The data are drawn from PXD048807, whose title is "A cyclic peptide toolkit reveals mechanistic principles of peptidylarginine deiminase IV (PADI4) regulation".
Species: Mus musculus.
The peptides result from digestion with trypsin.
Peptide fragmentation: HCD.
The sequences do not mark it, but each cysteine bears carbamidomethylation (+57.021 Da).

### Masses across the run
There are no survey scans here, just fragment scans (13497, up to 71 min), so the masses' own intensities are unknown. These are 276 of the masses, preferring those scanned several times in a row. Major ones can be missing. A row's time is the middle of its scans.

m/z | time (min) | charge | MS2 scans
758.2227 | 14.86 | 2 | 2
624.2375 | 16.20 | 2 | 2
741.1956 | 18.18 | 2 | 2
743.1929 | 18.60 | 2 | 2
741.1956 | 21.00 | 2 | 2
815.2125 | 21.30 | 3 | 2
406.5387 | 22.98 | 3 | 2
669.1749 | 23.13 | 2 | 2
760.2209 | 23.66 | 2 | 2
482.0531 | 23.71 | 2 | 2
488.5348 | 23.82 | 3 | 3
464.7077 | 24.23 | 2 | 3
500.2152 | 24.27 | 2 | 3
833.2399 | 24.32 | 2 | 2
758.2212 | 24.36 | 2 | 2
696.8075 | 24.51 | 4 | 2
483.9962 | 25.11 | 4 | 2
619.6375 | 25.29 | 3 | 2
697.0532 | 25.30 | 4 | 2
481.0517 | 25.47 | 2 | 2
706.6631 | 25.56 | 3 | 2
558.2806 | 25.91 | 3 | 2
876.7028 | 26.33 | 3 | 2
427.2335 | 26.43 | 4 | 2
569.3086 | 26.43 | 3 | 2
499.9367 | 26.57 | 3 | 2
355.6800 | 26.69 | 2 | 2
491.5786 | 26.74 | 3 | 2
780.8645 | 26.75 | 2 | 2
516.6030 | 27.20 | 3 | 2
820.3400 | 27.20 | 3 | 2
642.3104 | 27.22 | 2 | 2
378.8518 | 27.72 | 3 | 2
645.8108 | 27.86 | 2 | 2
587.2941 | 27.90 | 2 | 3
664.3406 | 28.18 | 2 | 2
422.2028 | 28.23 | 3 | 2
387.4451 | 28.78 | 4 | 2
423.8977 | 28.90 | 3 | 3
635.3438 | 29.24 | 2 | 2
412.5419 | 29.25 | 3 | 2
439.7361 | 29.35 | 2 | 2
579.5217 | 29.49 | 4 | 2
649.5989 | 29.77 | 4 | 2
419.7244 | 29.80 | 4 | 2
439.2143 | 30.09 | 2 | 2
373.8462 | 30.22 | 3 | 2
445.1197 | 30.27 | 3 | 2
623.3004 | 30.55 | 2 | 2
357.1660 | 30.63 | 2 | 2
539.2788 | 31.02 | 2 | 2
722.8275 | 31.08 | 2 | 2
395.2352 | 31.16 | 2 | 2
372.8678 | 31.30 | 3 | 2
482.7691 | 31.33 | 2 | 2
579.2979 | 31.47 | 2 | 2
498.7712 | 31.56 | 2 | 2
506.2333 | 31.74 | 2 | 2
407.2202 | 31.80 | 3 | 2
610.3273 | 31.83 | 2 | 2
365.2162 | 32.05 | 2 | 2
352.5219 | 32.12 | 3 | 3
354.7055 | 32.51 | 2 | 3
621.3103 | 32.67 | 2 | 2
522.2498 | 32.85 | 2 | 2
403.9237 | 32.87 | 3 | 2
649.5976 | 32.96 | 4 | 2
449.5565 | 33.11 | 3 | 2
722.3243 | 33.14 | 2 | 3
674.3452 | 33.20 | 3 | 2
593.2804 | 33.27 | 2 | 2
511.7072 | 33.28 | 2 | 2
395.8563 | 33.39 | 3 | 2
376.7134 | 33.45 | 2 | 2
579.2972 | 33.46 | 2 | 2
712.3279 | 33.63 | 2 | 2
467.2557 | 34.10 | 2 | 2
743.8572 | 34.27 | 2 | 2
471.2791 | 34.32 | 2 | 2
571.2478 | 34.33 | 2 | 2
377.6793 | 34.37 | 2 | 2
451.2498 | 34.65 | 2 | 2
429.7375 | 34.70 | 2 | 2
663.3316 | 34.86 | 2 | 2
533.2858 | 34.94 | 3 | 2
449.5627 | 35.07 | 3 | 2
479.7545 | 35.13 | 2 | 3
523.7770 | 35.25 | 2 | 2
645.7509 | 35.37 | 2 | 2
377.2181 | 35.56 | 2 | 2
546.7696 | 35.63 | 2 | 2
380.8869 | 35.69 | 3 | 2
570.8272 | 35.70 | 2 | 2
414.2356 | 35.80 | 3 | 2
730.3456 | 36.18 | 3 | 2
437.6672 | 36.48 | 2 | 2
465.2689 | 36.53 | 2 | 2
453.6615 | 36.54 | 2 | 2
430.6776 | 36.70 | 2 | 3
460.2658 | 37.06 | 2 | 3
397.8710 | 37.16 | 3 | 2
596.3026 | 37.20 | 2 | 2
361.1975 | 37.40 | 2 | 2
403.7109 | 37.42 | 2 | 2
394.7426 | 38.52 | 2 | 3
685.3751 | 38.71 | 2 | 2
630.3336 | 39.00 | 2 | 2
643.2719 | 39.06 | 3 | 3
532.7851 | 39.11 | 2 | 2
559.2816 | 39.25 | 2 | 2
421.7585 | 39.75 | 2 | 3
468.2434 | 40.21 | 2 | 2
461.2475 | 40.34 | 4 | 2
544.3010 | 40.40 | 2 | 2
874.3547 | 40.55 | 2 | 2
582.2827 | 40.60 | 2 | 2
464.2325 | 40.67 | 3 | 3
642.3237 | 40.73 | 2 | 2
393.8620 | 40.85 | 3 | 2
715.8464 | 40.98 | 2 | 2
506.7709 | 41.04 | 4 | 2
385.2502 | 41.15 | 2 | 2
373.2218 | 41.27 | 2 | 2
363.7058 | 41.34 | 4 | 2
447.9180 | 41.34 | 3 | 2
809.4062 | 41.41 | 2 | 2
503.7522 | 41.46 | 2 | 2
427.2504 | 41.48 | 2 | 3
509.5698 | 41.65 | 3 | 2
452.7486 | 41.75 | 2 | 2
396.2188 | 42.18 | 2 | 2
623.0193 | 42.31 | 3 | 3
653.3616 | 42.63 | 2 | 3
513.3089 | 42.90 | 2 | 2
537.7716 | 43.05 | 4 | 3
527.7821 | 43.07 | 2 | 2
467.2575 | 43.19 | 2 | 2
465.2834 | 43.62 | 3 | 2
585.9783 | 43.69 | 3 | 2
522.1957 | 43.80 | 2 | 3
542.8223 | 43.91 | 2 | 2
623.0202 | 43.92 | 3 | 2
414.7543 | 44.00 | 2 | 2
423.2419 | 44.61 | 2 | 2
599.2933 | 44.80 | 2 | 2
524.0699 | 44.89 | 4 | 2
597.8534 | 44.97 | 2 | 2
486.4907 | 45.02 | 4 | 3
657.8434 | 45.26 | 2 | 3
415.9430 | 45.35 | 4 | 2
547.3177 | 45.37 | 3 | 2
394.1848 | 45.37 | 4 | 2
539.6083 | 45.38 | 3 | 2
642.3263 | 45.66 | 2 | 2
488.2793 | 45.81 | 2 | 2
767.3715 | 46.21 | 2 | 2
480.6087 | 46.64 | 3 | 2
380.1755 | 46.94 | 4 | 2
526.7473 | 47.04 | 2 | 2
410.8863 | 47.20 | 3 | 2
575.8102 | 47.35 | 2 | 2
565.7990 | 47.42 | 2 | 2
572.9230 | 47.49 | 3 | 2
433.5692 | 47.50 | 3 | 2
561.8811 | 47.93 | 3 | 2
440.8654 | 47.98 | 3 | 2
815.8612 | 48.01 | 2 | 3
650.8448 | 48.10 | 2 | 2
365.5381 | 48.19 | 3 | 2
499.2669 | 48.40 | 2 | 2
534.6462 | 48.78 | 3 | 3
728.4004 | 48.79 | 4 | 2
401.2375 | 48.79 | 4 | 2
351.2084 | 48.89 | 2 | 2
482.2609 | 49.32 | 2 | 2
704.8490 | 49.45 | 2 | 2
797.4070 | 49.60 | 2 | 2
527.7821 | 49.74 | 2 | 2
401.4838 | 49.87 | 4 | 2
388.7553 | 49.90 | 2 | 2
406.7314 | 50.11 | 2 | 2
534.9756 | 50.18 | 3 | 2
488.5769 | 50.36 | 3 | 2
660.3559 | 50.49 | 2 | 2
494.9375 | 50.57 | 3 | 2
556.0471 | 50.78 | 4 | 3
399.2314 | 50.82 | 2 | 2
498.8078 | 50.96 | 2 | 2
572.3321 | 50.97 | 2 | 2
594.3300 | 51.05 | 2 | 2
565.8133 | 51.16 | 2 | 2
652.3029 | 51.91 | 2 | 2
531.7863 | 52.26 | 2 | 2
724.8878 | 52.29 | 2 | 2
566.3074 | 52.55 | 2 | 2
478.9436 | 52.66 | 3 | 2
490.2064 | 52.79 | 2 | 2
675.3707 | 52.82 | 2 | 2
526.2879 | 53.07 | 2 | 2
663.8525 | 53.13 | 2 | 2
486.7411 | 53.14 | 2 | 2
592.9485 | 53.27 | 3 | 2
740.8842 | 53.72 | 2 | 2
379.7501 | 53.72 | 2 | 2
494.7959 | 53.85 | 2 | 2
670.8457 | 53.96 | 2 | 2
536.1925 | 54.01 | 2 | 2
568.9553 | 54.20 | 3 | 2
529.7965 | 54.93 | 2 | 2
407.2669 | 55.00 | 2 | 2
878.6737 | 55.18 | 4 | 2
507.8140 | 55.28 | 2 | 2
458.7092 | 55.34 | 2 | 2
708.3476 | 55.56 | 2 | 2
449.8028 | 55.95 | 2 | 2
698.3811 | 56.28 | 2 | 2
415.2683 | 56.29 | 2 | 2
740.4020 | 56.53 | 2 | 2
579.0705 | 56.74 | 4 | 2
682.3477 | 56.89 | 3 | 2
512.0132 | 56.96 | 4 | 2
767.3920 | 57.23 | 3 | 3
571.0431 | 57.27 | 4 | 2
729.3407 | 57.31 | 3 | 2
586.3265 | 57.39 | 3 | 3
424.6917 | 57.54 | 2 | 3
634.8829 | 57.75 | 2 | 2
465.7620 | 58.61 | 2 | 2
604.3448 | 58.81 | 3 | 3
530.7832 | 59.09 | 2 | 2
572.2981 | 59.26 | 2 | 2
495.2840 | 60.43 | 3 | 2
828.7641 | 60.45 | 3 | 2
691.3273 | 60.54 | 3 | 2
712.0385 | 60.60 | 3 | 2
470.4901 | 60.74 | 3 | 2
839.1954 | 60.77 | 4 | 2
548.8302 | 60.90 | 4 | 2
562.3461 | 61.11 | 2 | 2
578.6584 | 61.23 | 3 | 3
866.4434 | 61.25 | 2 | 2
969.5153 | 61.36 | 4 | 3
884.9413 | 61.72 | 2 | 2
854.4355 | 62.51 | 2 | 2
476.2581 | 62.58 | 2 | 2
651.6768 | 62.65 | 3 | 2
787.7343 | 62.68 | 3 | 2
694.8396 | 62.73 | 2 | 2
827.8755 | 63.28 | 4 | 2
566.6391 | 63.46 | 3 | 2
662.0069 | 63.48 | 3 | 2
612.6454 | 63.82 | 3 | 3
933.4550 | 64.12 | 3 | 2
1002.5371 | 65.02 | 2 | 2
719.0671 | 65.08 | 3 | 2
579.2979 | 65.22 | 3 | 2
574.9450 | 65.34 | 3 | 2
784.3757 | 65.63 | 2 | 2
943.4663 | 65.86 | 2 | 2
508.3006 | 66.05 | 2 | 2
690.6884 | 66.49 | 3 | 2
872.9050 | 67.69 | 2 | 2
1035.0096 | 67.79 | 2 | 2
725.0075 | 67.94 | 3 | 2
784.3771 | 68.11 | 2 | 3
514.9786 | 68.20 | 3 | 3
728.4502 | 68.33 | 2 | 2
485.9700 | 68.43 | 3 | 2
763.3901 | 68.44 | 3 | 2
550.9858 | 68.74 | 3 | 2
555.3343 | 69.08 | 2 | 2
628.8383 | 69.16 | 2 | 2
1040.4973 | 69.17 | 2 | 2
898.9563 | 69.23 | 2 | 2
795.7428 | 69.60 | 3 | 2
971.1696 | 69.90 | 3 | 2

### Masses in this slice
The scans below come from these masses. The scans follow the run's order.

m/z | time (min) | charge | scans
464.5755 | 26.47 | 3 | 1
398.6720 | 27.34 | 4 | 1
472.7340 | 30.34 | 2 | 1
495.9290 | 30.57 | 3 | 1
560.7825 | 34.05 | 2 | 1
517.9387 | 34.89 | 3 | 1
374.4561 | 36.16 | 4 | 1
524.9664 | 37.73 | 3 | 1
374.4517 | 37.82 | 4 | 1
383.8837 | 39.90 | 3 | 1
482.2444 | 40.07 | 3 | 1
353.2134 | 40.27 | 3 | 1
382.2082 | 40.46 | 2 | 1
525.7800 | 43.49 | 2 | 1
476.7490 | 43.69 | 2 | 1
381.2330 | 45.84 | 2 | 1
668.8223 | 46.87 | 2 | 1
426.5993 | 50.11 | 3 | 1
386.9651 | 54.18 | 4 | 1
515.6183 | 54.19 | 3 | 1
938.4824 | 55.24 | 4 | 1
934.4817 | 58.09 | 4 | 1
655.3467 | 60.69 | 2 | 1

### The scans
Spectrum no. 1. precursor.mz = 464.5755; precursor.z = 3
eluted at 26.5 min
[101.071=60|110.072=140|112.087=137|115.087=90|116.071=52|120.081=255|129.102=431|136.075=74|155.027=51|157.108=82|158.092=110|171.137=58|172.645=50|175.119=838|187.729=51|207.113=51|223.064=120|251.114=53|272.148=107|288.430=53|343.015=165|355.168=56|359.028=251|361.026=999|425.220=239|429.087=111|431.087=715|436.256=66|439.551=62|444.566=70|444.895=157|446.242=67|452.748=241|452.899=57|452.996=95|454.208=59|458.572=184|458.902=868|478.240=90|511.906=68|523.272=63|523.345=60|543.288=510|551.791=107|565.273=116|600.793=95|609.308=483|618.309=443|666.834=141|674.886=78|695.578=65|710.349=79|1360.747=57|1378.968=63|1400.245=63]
What each peak is: y1 +R (175.119), y5 (543.288), y5²⁺ (272.148), y11²⁺ (618.309), b4 (478.240), b5 +S (565.273), b7²⁺ +QR (425.220), b10²⁺ +PGV (551.791), b11²⁺ +D (609.308), y1-H2O (157.108), y1-NH3 (158.092), b11-NH3²⁺ (600.793), precursor-H2O³⁺ (458.572), precursor-NH3³⁺ (458.902), immonium Q (101.071), immonium R-NH3 (112.087), immonium F (120.081)
Ranked matches:
* RSFSSQRPGVDR 99%

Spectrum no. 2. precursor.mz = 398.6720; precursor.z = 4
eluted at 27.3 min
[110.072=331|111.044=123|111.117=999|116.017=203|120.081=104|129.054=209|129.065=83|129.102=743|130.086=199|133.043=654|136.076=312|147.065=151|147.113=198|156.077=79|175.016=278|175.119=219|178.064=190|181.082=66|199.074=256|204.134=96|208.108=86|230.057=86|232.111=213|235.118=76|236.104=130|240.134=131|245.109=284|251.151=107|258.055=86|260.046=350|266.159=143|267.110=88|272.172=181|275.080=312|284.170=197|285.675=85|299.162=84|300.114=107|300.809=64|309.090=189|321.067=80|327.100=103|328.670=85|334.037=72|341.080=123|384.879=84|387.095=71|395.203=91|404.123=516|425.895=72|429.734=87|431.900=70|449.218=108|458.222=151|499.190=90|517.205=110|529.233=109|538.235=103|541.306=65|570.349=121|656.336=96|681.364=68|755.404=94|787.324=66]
What each peak is: y1 +K (147.113), y2 +H (284.170), y4 +KE (541.306), y5 +D (656.336), y5²⁺ (328.670), y6 +V (755.404), y7²⁺ +C (458.222), y8²⁺ +C (538.235), b2 +CN (275.080), b3 +E (404.123), b4 +I (517.205), y1-H2O (129.102), y1-NH3 (130.086), y2-H2O (266.159), y3-H2O (395.203), y7-H2O²⁺ (449.218), y8-H2O²⁺ (529.233), b2-NH3 (258.055), b3-NH3 (387.095), b4-H2O (499.190), a1 (133.043), immonium H (110.072)
Ranked matches:
* CNEICCVDKEHK 99%

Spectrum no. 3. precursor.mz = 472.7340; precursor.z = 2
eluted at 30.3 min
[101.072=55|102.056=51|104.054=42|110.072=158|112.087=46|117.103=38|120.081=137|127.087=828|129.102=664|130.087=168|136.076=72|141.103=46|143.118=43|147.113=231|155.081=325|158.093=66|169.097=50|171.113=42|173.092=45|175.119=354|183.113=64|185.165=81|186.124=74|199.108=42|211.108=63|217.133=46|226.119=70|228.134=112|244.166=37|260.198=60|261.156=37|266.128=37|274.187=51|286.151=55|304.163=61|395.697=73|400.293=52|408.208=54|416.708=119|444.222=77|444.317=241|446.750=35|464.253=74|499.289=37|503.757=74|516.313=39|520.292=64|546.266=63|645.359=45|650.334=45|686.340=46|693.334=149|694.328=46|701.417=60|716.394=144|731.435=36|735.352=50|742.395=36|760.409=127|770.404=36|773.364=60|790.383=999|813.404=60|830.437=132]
What each peak is: y1 +R (175.119), y2 +E (304.163), y4 +NQ (546.266), y5 +F (693.334), y6 +P (790.383), y6²⁺ (395.697), y7²⁺ +P (444.222), b2 +GP (155.081), y1-NH3 (158.093), y2-H2O (286.151), y6-NH3 (773.364), a2 (127.087), immonium Q (101.072), immonium E (102.056), immonium R-NH3 (112.087), immonium F (120.081)
Ranked matches:
* GPPFNQER 99%

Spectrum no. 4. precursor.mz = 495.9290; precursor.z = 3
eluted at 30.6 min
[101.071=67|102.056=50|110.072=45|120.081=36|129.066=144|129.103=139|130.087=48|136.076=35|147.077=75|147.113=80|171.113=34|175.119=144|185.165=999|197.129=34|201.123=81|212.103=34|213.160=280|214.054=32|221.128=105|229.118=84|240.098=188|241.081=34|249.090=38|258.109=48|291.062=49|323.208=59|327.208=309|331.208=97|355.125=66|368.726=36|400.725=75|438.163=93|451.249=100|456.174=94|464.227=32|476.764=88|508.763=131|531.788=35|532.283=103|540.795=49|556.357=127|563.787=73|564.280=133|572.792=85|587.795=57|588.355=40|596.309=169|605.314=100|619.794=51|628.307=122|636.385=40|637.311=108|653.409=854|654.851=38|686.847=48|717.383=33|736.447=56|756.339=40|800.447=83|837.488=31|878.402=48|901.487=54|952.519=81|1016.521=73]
What each peak is: y1 +R (175.119), y3 +GV (331.208), y5 +PK (556.357), y6 +P (653.409), y6²⁺ (327.208), y7 +M[Oxidation] (800.447), y7²⁺ (400.725), y8 +T (901.487), y8²⁺ (451.249), y9 +D (1016.521), y9²⁺ (508.763), y10²⁺ +Q (572.792), y11²⁺ +E (637.311), y12²⁺ +V (686.847), b2 +IV (213.160), y6-NH3 (636.385), y7-CH4SO (736.447), y7-CH4SO²⁺ (368.726), y8-CH4SO (837.488), y9-CH4SO (952.519), y9-CH4SO²⁺ (476.764), y10-CH4SO²⁺ (540.795), y10-H2O²⁺ (563.787), y10-NH3²⁺ (564.280), y11-CH4SO²⁺ (605.314), y11-H2O²⁺ (628.307), y12-CH4SO²⁺ (654.851), a2 (185.165), int VE-CO (201.123), int VE (229.118), int EQ-H2O (240.098), int TM[Oxidation] (249.090), int EQ (258.109), int PPK (323.208), immonium Q (101.071), immonium E (102.056)
Ranked matches:
* IVEQDTM[Oxidation]PPKGVR 99%

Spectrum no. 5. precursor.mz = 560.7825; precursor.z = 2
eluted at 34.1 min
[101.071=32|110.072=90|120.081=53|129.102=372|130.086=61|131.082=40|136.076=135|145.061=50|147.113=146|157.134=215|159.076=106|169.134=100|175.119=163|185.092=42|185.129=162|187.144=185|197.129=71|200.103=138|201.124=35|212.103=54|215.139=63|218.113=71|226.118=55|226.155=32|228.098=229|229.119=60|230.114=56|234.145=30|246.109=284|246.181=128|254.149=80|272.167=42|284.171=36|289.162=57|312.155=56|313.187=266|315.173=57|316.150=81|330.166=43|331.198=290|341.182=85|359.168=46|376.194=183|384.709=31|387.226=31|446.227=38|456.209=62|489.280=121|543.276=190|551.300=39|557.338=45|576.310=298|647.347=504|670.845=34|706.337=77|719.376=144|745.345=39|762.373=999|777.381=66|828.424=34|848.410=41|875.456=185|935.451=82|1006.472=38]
What each peak is: y1 +R (175.119), y2 +N (289.162), y3 +S (376.194), y4 +I (489.280), y5 +S (576.310), y6 +A (647.347), y7 +D (762.373), y8 +I (875.456), b2 +SG (145.061), b3 +T (246.109), y3-NH3 (359.168), y6-H2O²⁺ (315.173), y7-NH3 (745.345), b3-H2O (228.098), b4-H2O (341.182), b5-H2O (456.209), a3 (218.113), int GT-CO (131.082), int GT (159.076), int TI-CO (187.144), int TI-H2O (197.129), int SI (201.124), int TI (215.139), int ID (229.119), int TID-H2O (312.155), int TID (330.166)
Ranked matches:
* SGTIDASISNR 99%

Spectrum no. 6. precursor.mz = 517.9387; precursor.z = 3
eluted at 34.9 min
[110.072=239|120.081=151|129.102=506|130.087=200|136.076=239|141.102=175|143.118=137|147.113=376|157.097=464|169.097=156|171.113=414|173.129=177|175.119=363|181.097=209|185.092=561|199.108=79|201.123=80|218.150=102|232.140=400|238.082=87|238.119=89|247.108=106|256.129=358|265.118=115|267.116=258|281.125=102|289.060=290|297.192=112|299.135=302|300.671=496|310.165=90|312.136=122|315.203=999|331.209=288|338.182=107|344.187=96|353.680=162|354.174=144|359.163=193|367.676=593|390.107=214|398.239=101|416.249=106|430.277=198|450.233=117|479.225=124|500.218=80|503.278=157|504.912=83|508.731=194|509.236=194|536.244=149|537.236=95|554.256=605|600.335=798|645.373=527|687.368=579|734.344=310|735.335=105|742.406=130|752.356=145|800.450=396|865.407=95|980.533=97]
What each peak is: y1 +K (147.113), y2 +A (218.150), y3 +P (315.203), y4 +T (416.249), y5 +S (503.278), y6 +P (600.335), y6²⁺ (300.671), y7 +S (687.368), y7²⁺ (344.187), y8 +L (800.450), b2 +SP (185.092), b3 +A (256.129), b6 +PSN (554.256), b8 +PT (752.356), y1-H2O (129.102), y1-NH3 (130.087), y2-NH3 (201.123), y3-H2O (297.192), y4-H2O (398.239), y10-H2O (980.533), b3-H2O (238.119), b6-H2O (536.244), b6-NH3 (537.236), b8-H2O (734.344), b8-NH3 (735.335), a2 (157.097), int PA-CO (141.102), int PA (169.097), int PT-CO (171.113), int PT-H2O (181.097), int PT (199.108), int PSN-H2O (281.125), int PSN (299.135)
Ranked matches:
* SPAPSNPTLSPSTPAK 99%

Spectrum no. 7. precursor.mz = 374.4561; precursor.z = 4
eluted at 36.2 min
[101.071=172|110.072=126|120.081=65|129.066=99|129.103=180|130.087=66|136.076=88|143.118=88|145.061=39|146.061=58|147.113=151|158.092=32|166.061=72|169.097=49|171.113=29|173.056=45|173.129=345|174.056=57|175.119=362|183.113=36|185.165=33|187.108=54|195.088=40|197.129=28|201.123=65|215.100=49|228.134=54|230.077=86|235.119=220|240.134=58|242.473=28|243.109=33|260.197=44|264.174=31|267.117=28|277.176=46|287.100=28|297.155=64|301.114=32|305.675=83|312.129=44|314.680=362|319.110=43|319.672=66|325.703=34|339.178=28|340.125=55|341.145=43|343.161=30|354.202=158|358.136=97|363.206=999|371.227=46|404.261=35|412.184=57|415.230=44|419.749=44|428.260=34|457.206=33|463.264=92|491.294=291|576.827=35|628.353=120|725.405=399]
What each peak is: y1 +R (175.119), y3 +TK (404.261), y4 +S (491.294), y5 +H (628.353), y5²⁺ (314.680), y6 +P (725.405), y6²⁺ (363.206), y6³⁺ (242.473), y7²⁺ +I (419.749), y8²⁺ +S (463.264), y11²⁺ +GGL (576.827), b2 +GA (129.066), b3 +V (228.134), b4 +D (343.161), b6 +GG (457.206), y1-NH3 (158.092), y5-H2O²⁺ (305.675), y6-H2O²⁺ (354.202), a2 (101.071), int AV-CO (143.118), int DG-CO (145.061), int AV (171.113), int DG (173.056), int LS-CO (173.129), int LS-H2O (183.113), int LS (201.123), int DGG (230.077), int PH (235.119), int GLSI (371.227), immonium H (110.072)
Ranked matches:
* GAVDGGLSIPHSTKR 99%

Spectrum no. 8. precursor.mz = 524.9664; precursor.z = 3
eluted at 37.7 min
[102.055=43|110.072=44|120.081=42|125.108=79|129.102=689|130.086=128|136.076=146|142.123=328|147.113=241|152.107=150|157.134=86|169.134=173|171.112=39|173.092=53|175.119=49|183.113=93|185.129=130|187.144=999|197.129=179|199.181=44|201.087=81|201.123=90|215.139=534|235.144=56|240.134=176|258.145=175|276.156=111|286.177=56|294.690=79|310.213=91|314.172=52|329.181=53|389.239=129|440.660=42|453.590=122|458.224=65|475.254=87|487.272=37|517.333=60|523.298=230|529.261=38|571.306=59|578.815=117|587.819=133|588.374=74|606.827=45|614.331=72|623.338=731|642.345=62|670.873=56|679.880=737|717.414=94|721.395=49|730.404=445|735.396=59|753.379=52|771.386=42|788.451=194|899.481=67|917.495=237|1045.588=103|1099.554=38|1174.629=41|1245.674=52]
What each peak is: y1 +K (147.113), y2 +E (276.156), y3 +L (389.239), y4 +K (517.333), y5 +A (588.374), y5²⁺ (294.690), y6 +E (717.414), y7 +A (788.451), y8 +E (917.495), y9 +K (1045.588), y9²⁺ (523.298), y10 +E (1174.629), y10²⁺ (587.819), y11 +A (1245.674), y11²⁺ (623.338), y12²⁺ +I (679.880), y12³⁺ (453.590), y13²⁺ +T (730.404), y13³⁺ (487.272), b2 +LT (215.139), y1-H2O (129.102), y1-NH3 (130.086), y2-H2O (258.145), y5-NH3²⁺ (286.177), y8-H2O (899.481), y10-H2O²⁺ (578.815), y11-H2O²⁺ (614.331), y12-H2O²⁺ (670.873), y13-H2O²⁺ (721.395), b2-H2O (197.129), b3-H2O (310.213), a2 (187.144), int IA-CO (157.134), int AE-CO (173.092), int IA (185.129), int AE (201.087), int IAE (314.172), int AEK (329.181), int AEKE (458.224), immonium E (102.055)
Ranked matches:
* LTIAEKEAEAKLEK 99%

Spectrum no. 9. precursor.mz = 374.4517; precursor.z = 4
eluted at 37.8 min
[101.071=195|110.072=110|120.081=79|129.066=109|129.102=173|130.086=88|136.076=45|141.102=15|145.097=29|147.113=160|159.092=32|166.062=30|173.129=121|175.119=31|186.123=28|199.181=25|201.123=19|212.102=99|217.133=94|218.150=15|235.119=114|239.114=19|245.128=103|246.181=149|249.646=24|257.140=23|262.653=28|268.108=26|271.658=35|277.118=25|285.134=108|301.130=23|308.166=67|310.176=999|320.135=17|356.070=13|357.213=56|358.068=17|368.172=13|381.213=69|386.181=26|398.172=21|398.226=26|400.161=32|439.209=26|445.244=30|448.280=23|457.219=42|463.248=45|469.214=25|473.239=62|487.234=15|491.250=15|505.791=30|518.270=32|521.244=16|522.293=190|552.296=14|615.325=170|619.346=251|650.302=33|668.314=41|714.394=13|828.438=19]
What each peak is: y1 +K (147.113), y2 +A (218.150), y3 +Y (381.213), y4 +H (518.270), y5 +P (615.325), y5²⁺ (308.166), y6 +V (714.394), y7 +N (828.438), y8²⁺ +P (463.248), y1-H2O (129.102), y1-NH3 (130.086), y2-NH3 (201.123), b5-H2O (552.296), int FHT-H2O (368.172), int FHT (386.181), int FHTA (457.219), immonium H (110.072), immonium F (120.081), immonium Y (136.076)
Ranked matches:
* LFHTAPNVPHYAK 99%

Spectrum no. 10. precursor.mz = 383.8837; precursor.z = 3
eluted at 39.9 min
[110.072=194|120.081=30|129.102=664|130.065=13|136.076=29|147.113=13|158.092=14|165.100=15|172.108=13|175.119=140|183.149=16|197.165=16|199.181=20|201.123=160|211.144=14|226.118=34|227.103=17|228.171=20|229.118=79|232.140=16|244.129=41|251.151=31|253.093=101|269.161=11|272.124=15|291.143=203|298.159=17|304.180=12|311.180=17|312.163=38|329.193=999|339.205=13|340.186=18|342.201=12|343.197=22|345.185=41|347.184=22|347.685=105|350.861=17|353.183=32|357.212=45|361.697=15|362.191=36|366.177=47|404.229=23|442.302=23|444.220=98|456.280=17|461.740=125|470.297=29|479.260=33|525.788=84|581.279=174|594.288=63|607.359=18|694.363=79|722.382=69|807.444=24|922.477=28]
What each peak is: nothing assigned
Ranked matches: no reliable match

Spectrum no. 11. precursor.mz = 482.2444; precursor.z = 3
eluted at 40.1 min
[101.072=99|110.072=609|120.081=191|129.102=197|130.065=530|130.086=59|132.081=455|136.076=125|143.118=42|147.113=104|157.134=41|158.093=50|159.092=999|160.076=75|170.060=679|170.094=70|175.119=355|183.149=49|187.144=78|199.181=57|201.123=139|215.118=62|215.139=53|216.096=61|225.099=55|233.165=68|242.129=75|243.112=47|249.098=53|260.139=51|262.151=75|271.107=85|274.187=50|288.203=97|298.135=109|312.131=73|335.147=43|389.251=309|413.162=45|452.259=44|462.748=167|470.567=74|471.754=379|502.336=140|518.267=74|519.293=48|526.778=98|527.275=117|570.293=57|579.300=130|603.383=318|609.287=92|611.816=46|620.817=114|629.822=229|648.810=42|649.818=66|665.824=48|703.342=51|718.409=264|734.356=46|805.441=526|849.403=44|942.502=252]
What each peak is: y1 +R (175.119), y2 +L (288.203), y3 +T (389.251), y4 +L (502.336), y5 +T (603.383), y6 +D (718.409), y7 +S (805.441), y8 +H (942.502), y8²⁺ (471.754), y10²⁺ +SQ (579.300), y11²⁺ +T (629.822), y1-NH3 (158.093), y8-H2O²⁺ (462.748), y9-H2O²⁺ (526.778), y9-NH3²⁺ (527.275), y10-H2O²⁺ (570.293), y11-H2O²⁺ (620.817), b5-NH3²⁺ (312.131), b7-NH3²⁺ (413.162), a2 (260.139), int TL-CO (187.144), int TL (215.139), int SQ (216.096), int HS (225.099), immonium Q (101.072), immonium H (110.072), immonium W (159.092)
Ranked matches:
* WTSQHSDTLTLR 99%

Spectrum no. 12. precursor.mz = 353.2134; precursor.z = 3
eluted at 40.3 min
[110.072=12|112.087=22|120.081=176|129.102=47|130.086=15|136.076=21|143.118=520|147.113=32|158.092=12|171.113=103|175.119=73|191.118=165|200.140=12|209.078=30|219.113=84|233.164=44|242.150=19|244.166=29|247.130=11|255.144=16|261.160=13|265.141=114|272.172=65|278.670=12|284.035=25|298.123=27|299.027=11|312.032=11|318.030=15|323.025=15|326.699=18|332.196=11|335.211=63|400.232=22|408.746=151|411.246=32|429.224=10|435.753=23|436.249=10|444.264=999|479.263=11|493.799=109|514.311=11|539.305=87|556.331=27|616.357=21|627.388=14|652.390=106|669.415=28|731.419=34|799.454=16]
What each peak is: y1 +R (175.119), y2 +P (272.172), y4 +QR (556.331), y4²⁺ (278.670), y5 +L (669.415), y5²⁺ (335.211), y6²⁺ +F (408.746), y7²⁺ +A (444.264), y8²⁺ +V (493.799), b2 +AV (171.113), b3 +A (242.150), y1-NH3 (158.092), y2-NH3 (255.144), y3-NH3 (411.246), y4-NH3 (539.305), y5-NH3 (652.390), y5-NH3²⁺ (326.699), y6-NH3 (799.454), y6-NH3²⁺ (400.232), y7-NH3²⁺ (435.753), a2 (143.118), int AF-CO (191.118), int AF (219.113), int FL-CO (233.164), int FL (261.160), int AFL (332.196), immonium R-NH3 (112.087), immonium F (120.081)
Ranked matches:
* AVAFLQRPR 99%

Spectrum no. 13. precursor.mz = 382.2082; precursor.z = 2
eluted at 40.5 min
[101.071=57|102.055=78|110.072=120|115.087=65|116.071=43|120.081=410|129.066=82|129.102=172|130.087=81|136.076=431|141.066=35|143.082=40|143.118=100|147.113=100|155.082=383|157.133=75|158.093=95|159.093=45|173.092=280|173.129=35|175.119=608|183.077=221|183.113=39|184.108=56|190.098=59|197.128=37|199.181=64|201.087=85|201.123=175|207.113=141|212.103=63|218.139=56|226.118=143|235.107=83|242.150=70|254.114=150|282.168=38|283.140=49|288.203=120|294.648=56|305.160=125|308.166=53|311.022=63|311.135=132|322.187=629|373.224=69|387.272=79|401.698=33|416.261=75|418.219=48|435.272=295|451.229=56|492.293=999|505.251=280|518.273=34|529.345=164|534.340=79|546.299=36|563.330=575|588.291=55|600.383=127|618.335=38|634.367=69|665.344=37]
What each peak is: y1 +R (175.119), y2 +F (322.187), y3 +L (435.272), y4 +G (492.293), y5 +A (563.330), y5²⁺ (282.168), y6 +A (634.367), b2 +EA (201.087), y1-NH3 (158.093), y2-NH3 (305.160), y5-NH3 (546.299), b2-H2O (183.077), b3-H2O (254.114), b4-H2O (311.135), a1 (102.055), a2 (173.092), int AG-CO (101.071), int AA-CO (115.087), int AG (129.066), int AA (143.082), int AGL (242.150), immonium F (120.081)
Ranked matches:
* EAAGLFR 99%

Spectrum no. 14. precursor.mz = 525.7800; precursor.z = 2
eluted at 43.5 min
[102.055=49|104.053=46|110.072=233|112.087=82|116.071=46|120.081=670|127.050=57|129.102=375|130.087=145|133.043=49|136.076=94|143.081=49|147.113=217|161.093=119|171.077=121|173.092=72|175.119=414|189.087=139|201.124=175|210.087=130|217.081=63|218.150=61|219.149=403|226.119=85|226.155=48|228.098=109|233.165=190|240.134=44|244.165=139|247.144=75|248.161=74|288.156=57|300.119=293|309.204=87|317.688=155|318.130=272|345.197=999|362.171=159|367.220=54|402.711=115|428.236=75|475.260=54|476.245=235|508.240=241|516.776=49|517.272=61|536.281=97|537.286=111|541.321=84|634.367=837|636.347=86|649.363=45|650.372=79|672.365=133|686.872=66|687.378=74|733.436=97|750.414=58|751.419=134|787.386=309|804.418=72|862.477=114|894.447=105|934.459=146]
What each peak is: y1 +R (175.119), y5 (634.367), y5²⁺ (317.688), y6 +V (733.436), y6²⁺ (367.220), y7 +E (862.477), y8²⁺ +S (475.260), b2 +TS (189.087), b3 +E (318.130), b2-H2O (171.077), b3-H2O (300.119), a2 (161.093), precursor-H2O²⁺ (516.776), precursor-NH3²⁺ (517.272), immonium E (102.055), immonium R-NH3 (112.087), immonium F (120.081)
Ranked matches:
* TSEVPFSKR 98%

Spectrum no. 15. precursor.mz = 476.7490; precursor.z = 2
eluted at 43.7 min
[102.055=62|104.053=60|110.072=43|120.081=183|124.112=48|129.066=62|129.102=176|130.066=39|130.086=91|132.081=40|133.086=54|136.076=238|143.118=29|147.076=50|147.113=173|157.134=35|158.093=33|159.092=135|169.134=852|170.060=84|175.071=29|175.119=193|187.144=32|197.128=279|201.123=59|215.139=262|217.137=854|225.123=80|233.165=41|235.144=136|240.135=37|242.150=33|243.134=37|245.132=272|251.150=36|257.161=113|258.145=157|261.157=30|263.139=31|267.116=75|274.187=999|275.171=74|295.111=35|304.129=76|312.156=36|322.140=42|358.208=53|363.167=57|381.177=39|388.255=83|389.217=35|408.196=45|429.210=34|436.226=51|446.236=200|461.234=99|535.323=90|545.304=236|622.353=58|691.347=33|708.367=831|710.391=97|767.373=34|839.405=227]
What each peak is: y1 +R (175.119), y2 +V (274.187), y3 +D (389.217), y4 +G (446.236), y5 +V (545.304), y6 +Y (708.367), y7 +M (839.405), b2 +IM (245.132), b3 +Y (408.196), y1-NH3 (158.093), y2-NH3 (257.161), y4-NH3 (429.210), y6-NH3 (691.347), a2 (217.137), int YV-CO (235.144), int YV (263.139), int MY-CO (267.116), int MY (295.111), immonium M (104.053), immonium Y (136.076)
Ranked matches:
* IMYVGDVR 99%

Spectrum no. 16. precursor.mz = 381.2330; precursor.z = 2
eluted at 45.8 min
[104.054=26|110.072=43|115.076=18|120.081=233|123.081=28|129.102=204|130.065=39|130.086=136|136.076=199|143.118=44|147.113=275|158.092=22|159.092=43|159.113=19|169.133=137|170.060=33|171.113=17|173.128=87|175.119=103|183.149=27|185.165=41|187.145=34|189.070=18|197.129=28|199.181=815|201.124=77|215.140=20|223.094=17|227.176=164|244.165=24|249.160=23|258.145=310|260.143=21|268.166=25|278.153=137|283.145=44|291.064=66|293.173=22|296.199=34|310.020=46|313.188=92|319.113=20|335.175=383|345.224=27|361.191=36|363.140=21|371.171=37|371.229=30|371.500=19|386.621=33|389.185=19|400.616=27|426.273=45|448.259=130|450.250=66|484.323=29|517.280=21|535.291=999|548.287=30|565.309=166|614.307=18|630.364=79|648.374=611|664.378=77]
What each peak is: y1 +K (147.113), y2 +M (278.153), y3 +G (335.175), y4 +L (448.259), y5 +S (535.291), y6 +L (648.374), b2 +IL (227.176), y1-H2O (129.102), y1-NH3 (130.086), y2-H2O (260.143), y5-H2O (517.280), y6-H2O (630.364), b3-H2O (296.199), a2 (199.181), int LG-CO (143.118), int LG (171.113), int LS-CO (173.128), int GM (189.070), int LS (201.124), int SLG (258.145), int LSLG (371.229), int SLGM (389.185), immonium M (104.054)
Ranked matches:
* ILSLGMK 99%

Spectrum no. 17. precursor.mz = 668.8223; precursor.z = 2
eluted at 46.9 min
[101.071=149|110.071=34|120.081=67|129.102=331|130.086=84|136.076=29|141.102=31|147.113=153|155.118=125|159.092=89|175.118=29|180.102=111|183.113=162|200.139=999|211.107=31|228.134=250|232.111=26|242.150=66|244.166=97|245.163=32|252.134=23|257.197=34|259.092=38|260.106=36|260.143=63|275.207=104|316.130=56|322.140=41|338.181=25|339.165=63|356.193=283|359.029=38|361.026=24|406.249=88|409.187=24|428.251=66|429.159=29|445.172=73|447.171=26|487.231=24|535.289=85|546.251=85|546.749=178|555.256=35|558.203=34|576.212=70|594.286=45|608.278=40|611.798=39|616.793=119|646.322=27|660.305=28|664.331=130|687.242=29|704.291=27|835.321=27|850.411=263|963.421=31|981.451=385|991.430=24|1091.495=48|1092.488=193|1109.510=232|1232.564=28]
What each peak is: y1 +K (147.113), y2 +K (275.207), y3 +M (406.249), y4 +E (535.289), y5 +E (664.331), y6 +W (850.411), y7 +M (981.451), y8 +Q (1109.510), y8²⁺ (555.256), y9²⁺ +L (611.798), b2 +NL (228.134), b3 +Q (356.193), b4 +M (487.231), y1-H2O (129.102), y1-NH3 (130.086), y2-H2O (257.197), y5-H2O (646.322), y8-H2O (1091.495), y8-NH3 (1092.488), y8-H2O²⁺ (546.251), y8-NH3²⁺ (546.749), b2-NH3 (211.107), b3-H2O (338.181), b3-NH3 (339.165), a2 (200.139), precursor-NH3²⁺ (660.305), int QM-CO (232.111), int LQ (242.150), int EE (259.092), int QM (260.106), int MK (260.143), int WE (316.130), int MWE-H2O (429.159), int WEE (445.172), int MWE (447.171), int MWEE (576.212), immonium Q (101.071), immonium W (159.092)
Ranked matches:
* NLQMWEEMKK 99%

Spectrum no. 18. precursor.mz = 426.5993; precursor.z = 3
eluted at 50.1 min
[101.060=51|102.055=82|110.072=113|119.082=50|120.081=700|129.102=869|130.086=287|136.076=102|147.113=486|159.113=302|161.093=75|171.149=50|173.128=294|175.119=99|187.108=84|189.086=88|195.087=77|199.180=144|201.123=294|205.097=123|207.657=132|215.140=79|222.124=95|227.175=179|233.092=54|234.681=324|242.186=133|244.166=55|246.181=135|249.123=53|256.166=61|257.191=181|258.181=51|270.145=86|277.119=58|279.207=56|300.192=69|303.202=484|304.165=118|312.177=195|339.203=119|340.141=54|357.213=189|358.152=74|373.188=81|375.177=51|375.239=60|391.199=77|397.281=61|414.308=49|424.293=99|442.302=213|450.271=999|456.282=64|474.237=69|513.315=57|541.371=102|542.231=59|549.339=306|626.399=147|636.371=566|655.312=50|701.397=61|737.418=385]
What each peak is: y1 +K (147.113), y2 +V (246.181), y3 +G (303.202), y4 +F (450.271), y5 +V (549.339), y6 +S (636.371), y7 +T (737.418), b2 +LK (242.186), b4 +TV (442.302), b5 +V (541.371), y1-H2O (129.102), y1-NH3 (130.086), b4-H2O (424.293), a4 (414.308), int SV-CO (159.113), int TS-CO (161.093), int TV-CO (173.128), int SV (187.108), int TS (189.086), int TV (201.123), int FG (205.097), int TVV (300.192), int VFG (304.165), int SVFG (391.199), immonium F (120.081)
Ranked matches:
* LKTVVTSVFGVK 99%

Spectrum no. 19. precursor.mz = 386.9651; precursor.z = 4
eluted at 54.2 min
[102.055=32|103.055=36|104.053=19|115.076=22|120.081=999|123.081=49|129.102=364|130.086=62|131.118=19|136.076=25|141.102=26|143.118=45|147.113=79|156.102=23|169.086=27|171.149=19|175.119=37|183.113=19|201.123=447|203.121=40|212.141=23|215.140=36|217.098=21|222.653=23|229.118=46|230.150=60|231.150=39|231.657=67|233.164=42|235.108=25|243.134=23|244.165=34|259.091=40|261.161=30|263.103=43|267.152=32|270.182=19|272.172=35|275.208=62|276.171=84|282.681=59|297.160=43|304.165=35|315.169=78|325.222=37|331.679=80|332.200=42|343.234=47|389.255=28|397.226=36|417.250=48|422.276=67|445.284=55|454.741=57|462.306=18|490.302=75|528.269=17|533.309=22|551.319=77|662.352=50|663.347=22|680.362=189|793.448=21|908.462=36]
What each peak is: y1 +K (147.113), y2 +K (275.208), y3 +F (422.276), y4 +E (551.319), y5 +E (680.362), y6 +I (793.448), y6²⁺ (397.226), y7²⁺ +D (454.741), y8²⁺ +F (528.269), b2 +TK (230.150), b3 +I (343.234), b4 +F (490.302), y1-H2O (129.102), y1-NH3 (130.086), y4-H2O (533.309), y5-H2O (662.352), y5-H2O²⁺ (331.679), b2-H2O (212.141), b3-H2O (325.222), a4 (462.306), int DI-CO (201.123), int IE-CO (215.140), int DI (229.118), int IF-CO (233.164), int FD-CO (235.108), int IE (243.134), int EE (259.091), int IF (261.161), int FD (263.103), int FK (276.171), int KIF (389.255), immonium E (102.055), immonium F (120.081)
Ranked matches:
* TKIFFDIEEFKK 99%

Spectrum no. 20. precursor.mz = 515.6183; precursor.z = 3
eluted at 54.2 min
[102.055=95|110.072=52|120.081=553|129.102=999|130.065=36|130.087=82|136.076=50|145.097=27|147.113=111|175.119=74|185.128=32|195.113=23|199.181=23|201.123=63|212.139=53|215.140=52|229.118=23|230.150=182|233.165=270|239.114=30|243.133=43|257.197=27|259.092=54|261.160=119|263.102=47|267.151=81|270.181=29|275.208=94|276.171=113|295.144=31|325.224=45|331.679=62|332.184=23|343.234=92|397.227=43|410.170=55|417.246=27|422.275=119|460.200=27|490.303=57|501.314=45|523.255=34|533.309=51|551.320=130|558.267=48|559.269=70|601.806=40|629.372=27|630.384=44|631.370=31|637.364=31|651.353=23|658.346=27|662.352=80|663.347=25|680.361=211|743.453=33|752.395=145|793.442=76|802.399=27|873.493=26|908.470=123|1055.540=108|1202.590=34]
The same neutral mass as scan 19, in a different charge state and at about the same time. Recurring here: that scan's b4, y1, y2, y3, y4, y5, y6 and y6²⁺.
What each peak is: y1 +K (147.113), y2 +K (275.208), y3 +F (422.275), y4 +E (551.320), y5 +E (680.361), y6 +I (793.442), y6²⁺ (397.227), y7 +D (908.470), y8 +F (1055.540), y9 +F (1202.590), y9²⁺ (601.806), y10²⁺ +I (658.346), b2 +TK (230.150), b3 +I (343.234), b4 +F (490.303), b5 +F (637.364), b6 +D (752.395), y1-H2O (129.102), y1-NH3 (130.087), y2-H2O (257.197), y4-H2O (533.309), y5-H2O (662.352), y5-H2O²⁺ (331.679), b2-H2O (212.139), b3-H2O (325.224), int DI-CO (201.123), int IE-CO (215.140), int DI (229.118), int IF-CO (233.165), int IE (243.133), int EE (259.092), int IF (261.160), int FD (263.102), int FF-CO (267.151), int FK (276.171), int FF (295.144), int FFD (410.170), int IFFD (523.255), immonium E (102.055), immonium F (120.081)
Ranked matches:
* TKIFFDIEEFKK 99%

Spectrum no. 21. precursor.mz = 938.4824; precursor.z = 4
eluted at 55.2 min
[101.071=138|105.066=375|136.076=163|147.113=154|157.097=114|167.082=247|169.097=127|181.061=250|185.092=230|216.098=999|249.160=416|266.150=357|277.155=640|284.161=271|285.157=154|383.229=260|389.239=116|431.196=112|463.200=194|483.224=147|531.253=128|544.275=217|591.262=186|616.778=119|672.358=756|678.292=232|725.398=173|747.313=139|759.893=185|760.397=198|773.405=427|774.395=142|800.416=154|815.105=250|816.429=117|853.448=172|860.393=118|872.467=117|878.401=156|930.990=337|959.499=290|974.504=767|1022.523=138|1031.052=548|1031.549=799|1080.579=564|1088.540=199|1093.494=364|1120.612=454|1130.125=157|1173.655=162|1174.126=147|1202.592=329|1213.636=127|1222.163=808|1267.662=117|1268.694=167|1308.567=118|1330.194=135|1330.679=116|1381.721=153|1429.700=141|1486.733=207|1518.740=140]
What each peak is: y1 +K (147.113), y6 (725.398), y7 +Q (853.448), y7³⁺ (285.157), y10 +PAV (1120.612), y11 +F (1267.662), y12 +N (1381.721), y13²⁺ +H (759.893), y14²⁺ +I (816.429), y17²⁺ +GTA (930.990), y18²⁺ +S (974.504), y19²⁺ +L (1031.052), y20²⁺ +V (1080.579), y21²⁺ +V (1130.125), y22²⁺ +S (1173.655), y23²⁺ +P (1222.163), y23³⁺ (815.105), b2 +SQ (216.098), b5 +PAF (531.253), b6 +M[Oxidation] (678.292), b10 (1093.494), b12 +SQ (1308.567), y19-NH3²⁺ (1022.523), y23-NH3²⁺ (1213.636), int PS-CO (157.097), int PS-H2O (167.082), int PA (169.097), int PS (185.092), int PSV-H2O (266.150), int PSV (284.161), int PSVV (383.229), int PAFM[Oxidation] (463.200), int PAFM[Oxidation]Q (591.262), immonium Q (101.071), y13²⁺ iso1 (760.397), y19²⁺ iso1 (1031.549)
Ranked matches:
* SQPAFM[Oxidation]QSSLSQPSVVLSGTAIHNFPAVQHQELAK 99%

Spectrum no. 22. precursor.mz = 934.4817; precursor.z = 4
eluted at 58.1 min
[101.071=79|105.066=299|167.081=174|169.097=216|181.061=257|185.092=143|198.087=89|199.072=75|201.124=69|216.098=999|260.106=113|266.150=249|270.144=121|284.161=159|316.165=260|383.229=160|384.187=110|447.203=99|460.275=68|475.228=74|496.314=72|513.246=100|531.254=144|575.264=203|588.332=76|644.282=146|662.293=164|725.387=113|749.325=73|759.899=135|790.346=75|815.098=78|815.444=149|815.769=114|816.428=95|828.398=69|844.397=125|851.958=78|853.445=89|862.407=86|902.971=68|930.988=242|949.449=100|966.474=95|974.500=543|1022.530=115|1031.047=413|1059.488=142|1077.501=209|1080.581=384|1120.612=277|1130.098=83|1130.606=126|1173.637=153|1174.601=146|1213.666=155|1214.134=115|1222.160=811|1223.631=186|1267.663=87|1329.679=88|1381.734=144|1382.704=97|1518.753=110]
Against scan 21, the neutral mass is about 16.00 Da lighter. Recurring here: scan 21's y14²⁺, y17²⁺, y18²⁺, y19²⁺, y20²⁺, y22²⁺, y23²⁺ and y23³⁺. Moved by the same mass: that scan's b6 to 662.293, b10 to 1077.501.
What each peak is: y4 (460.275), y5 +Q (588.332), y6 +H (725.387), y7 +Q (853.445), y10 +PAV (1120.612), y11 +F (1267.663), y12 +N (1381.734), y13 +H (1518.753), y13²⁺ (759.899), y14²⁺ +I (816.428), y15²⁺ +A (851.958), y17²⁺ +GT (930.988), y18²⁺ +S (974.500), y19²⁺ +L (1031.047), y20²⁺ +V (1080.581), y21²⁺ +V (1130.098), y22²⁺ +S (1173.637), y23²⁺ +P (1222.160), y23³⁺ (815.098), y25²⁺ +SQ (1329.679), b2 +SQ (216.098), b4 +PA (384.187), b5 +F (531.254), b6 +M (662.293), b7 +Q (790.346), b10 +SSL (1077.501), y2-NH3 (201.124), y19-NH3²⁺ (1022.530), y23-NH3²⁺ (1213.666), b2-H2O (198.087), b2-NH3 (199.072), b5-H2O (513.246), b6-H2O (644.282), b10-H2O (1059.488), int PS-H2O (167.081), int PA (169.097), int PS (185.092), int MQ (260.106), int PSV-H2O (266.150), int PSV (284.161), int PAF (316.165), int PSVV (383.229), int PAFM (447.203), int PSVVL (496.314), int PAFMQ (575.264), immonium Q (101.071), y21²⁺ iso1 (1130.606)
Ranked matches:
* SQPAFMQSSLSQPSVVLSGTAIHNFPAVQHQELAK 99%

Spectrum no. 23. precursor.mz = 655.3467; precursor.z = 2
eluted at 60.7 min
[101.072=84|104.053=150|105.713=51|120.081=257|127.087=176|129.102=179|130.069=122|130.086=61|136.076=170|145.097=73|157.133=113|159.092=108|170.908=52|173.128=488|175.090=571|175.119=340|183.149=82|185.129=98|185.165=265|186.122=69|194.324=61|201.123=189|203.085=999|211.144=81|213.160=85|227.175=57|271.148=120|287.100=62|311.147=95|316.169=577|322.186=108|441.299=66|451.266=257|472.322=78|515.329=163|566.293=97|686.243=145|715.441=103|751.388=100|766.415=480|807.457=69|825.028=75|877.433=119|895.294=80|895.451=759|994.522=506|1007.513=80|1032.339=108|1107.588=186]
What each peak is: y1 +R (175.119), y3 +YL (451.266), y4 +D (566.293), y6 +SL (766.415), y7 +E (895.451), y8 +V (994.522), b2 +MA (203.085), b3 +L (316.169), y7-H2O (877.433), a2 (175.090), int AL-CO (157.133), int SL-CO (173.128), int AL (185.129), int LV-CO (185.165), int SL (201.123), int LV (213.160), immonium M (104.053), immonium Y (136.076)
Ranked matches:
* MALVESLDYLR 99%

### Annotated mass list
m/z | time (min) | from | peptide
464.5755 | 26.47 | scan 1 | RSFSSQRPGVDR
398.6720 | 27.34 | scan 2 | CNEICCVDKEHK
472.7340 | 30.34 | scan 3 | GPPFNQER
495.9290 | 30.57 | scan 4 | IVEQDTM[Oxidation]PPKGVR
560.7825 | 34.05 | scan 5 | SGTIDASISNR
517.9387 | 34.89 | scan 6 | SPAPSNPTLSPSTPAK
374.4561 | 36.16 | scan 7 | GAVDGGLSIPHSTKR
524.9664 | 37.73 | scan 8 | LTIAEKEAEAKLEK
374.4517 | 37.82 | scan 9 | LFHTAPNVPHYAK
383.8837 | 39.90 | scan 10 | not assigned
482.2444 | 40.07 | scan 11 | WTSQHSDTLTLR
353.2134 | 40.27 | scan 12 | AVAFLQRPR
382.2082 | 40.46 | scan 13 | EAAGLFR
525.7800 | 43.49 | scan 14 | TSEVPFSKR
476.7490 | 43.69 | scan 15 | IMYVGDVR
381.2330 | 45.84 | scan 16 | ILSLGMK
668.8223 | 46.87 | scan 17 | NLQMWEEMKK
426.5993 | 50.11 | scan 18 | LKTVVTSVFGVK
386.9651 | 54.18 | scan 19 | TKIFFDIEEFKK
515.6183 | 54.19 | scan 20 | TKIFFDIEEFKK
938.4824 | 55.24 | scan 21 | SQPAFM[Oxidation]QSSLSQPSVVLSGTAIHNFPAVQHQELAK
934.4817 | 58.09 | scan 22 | SQPAFMQSSLSQPSVVLSGTAIHNFPAVQHQELAK
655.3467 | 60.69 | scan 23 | MALVESLDYLR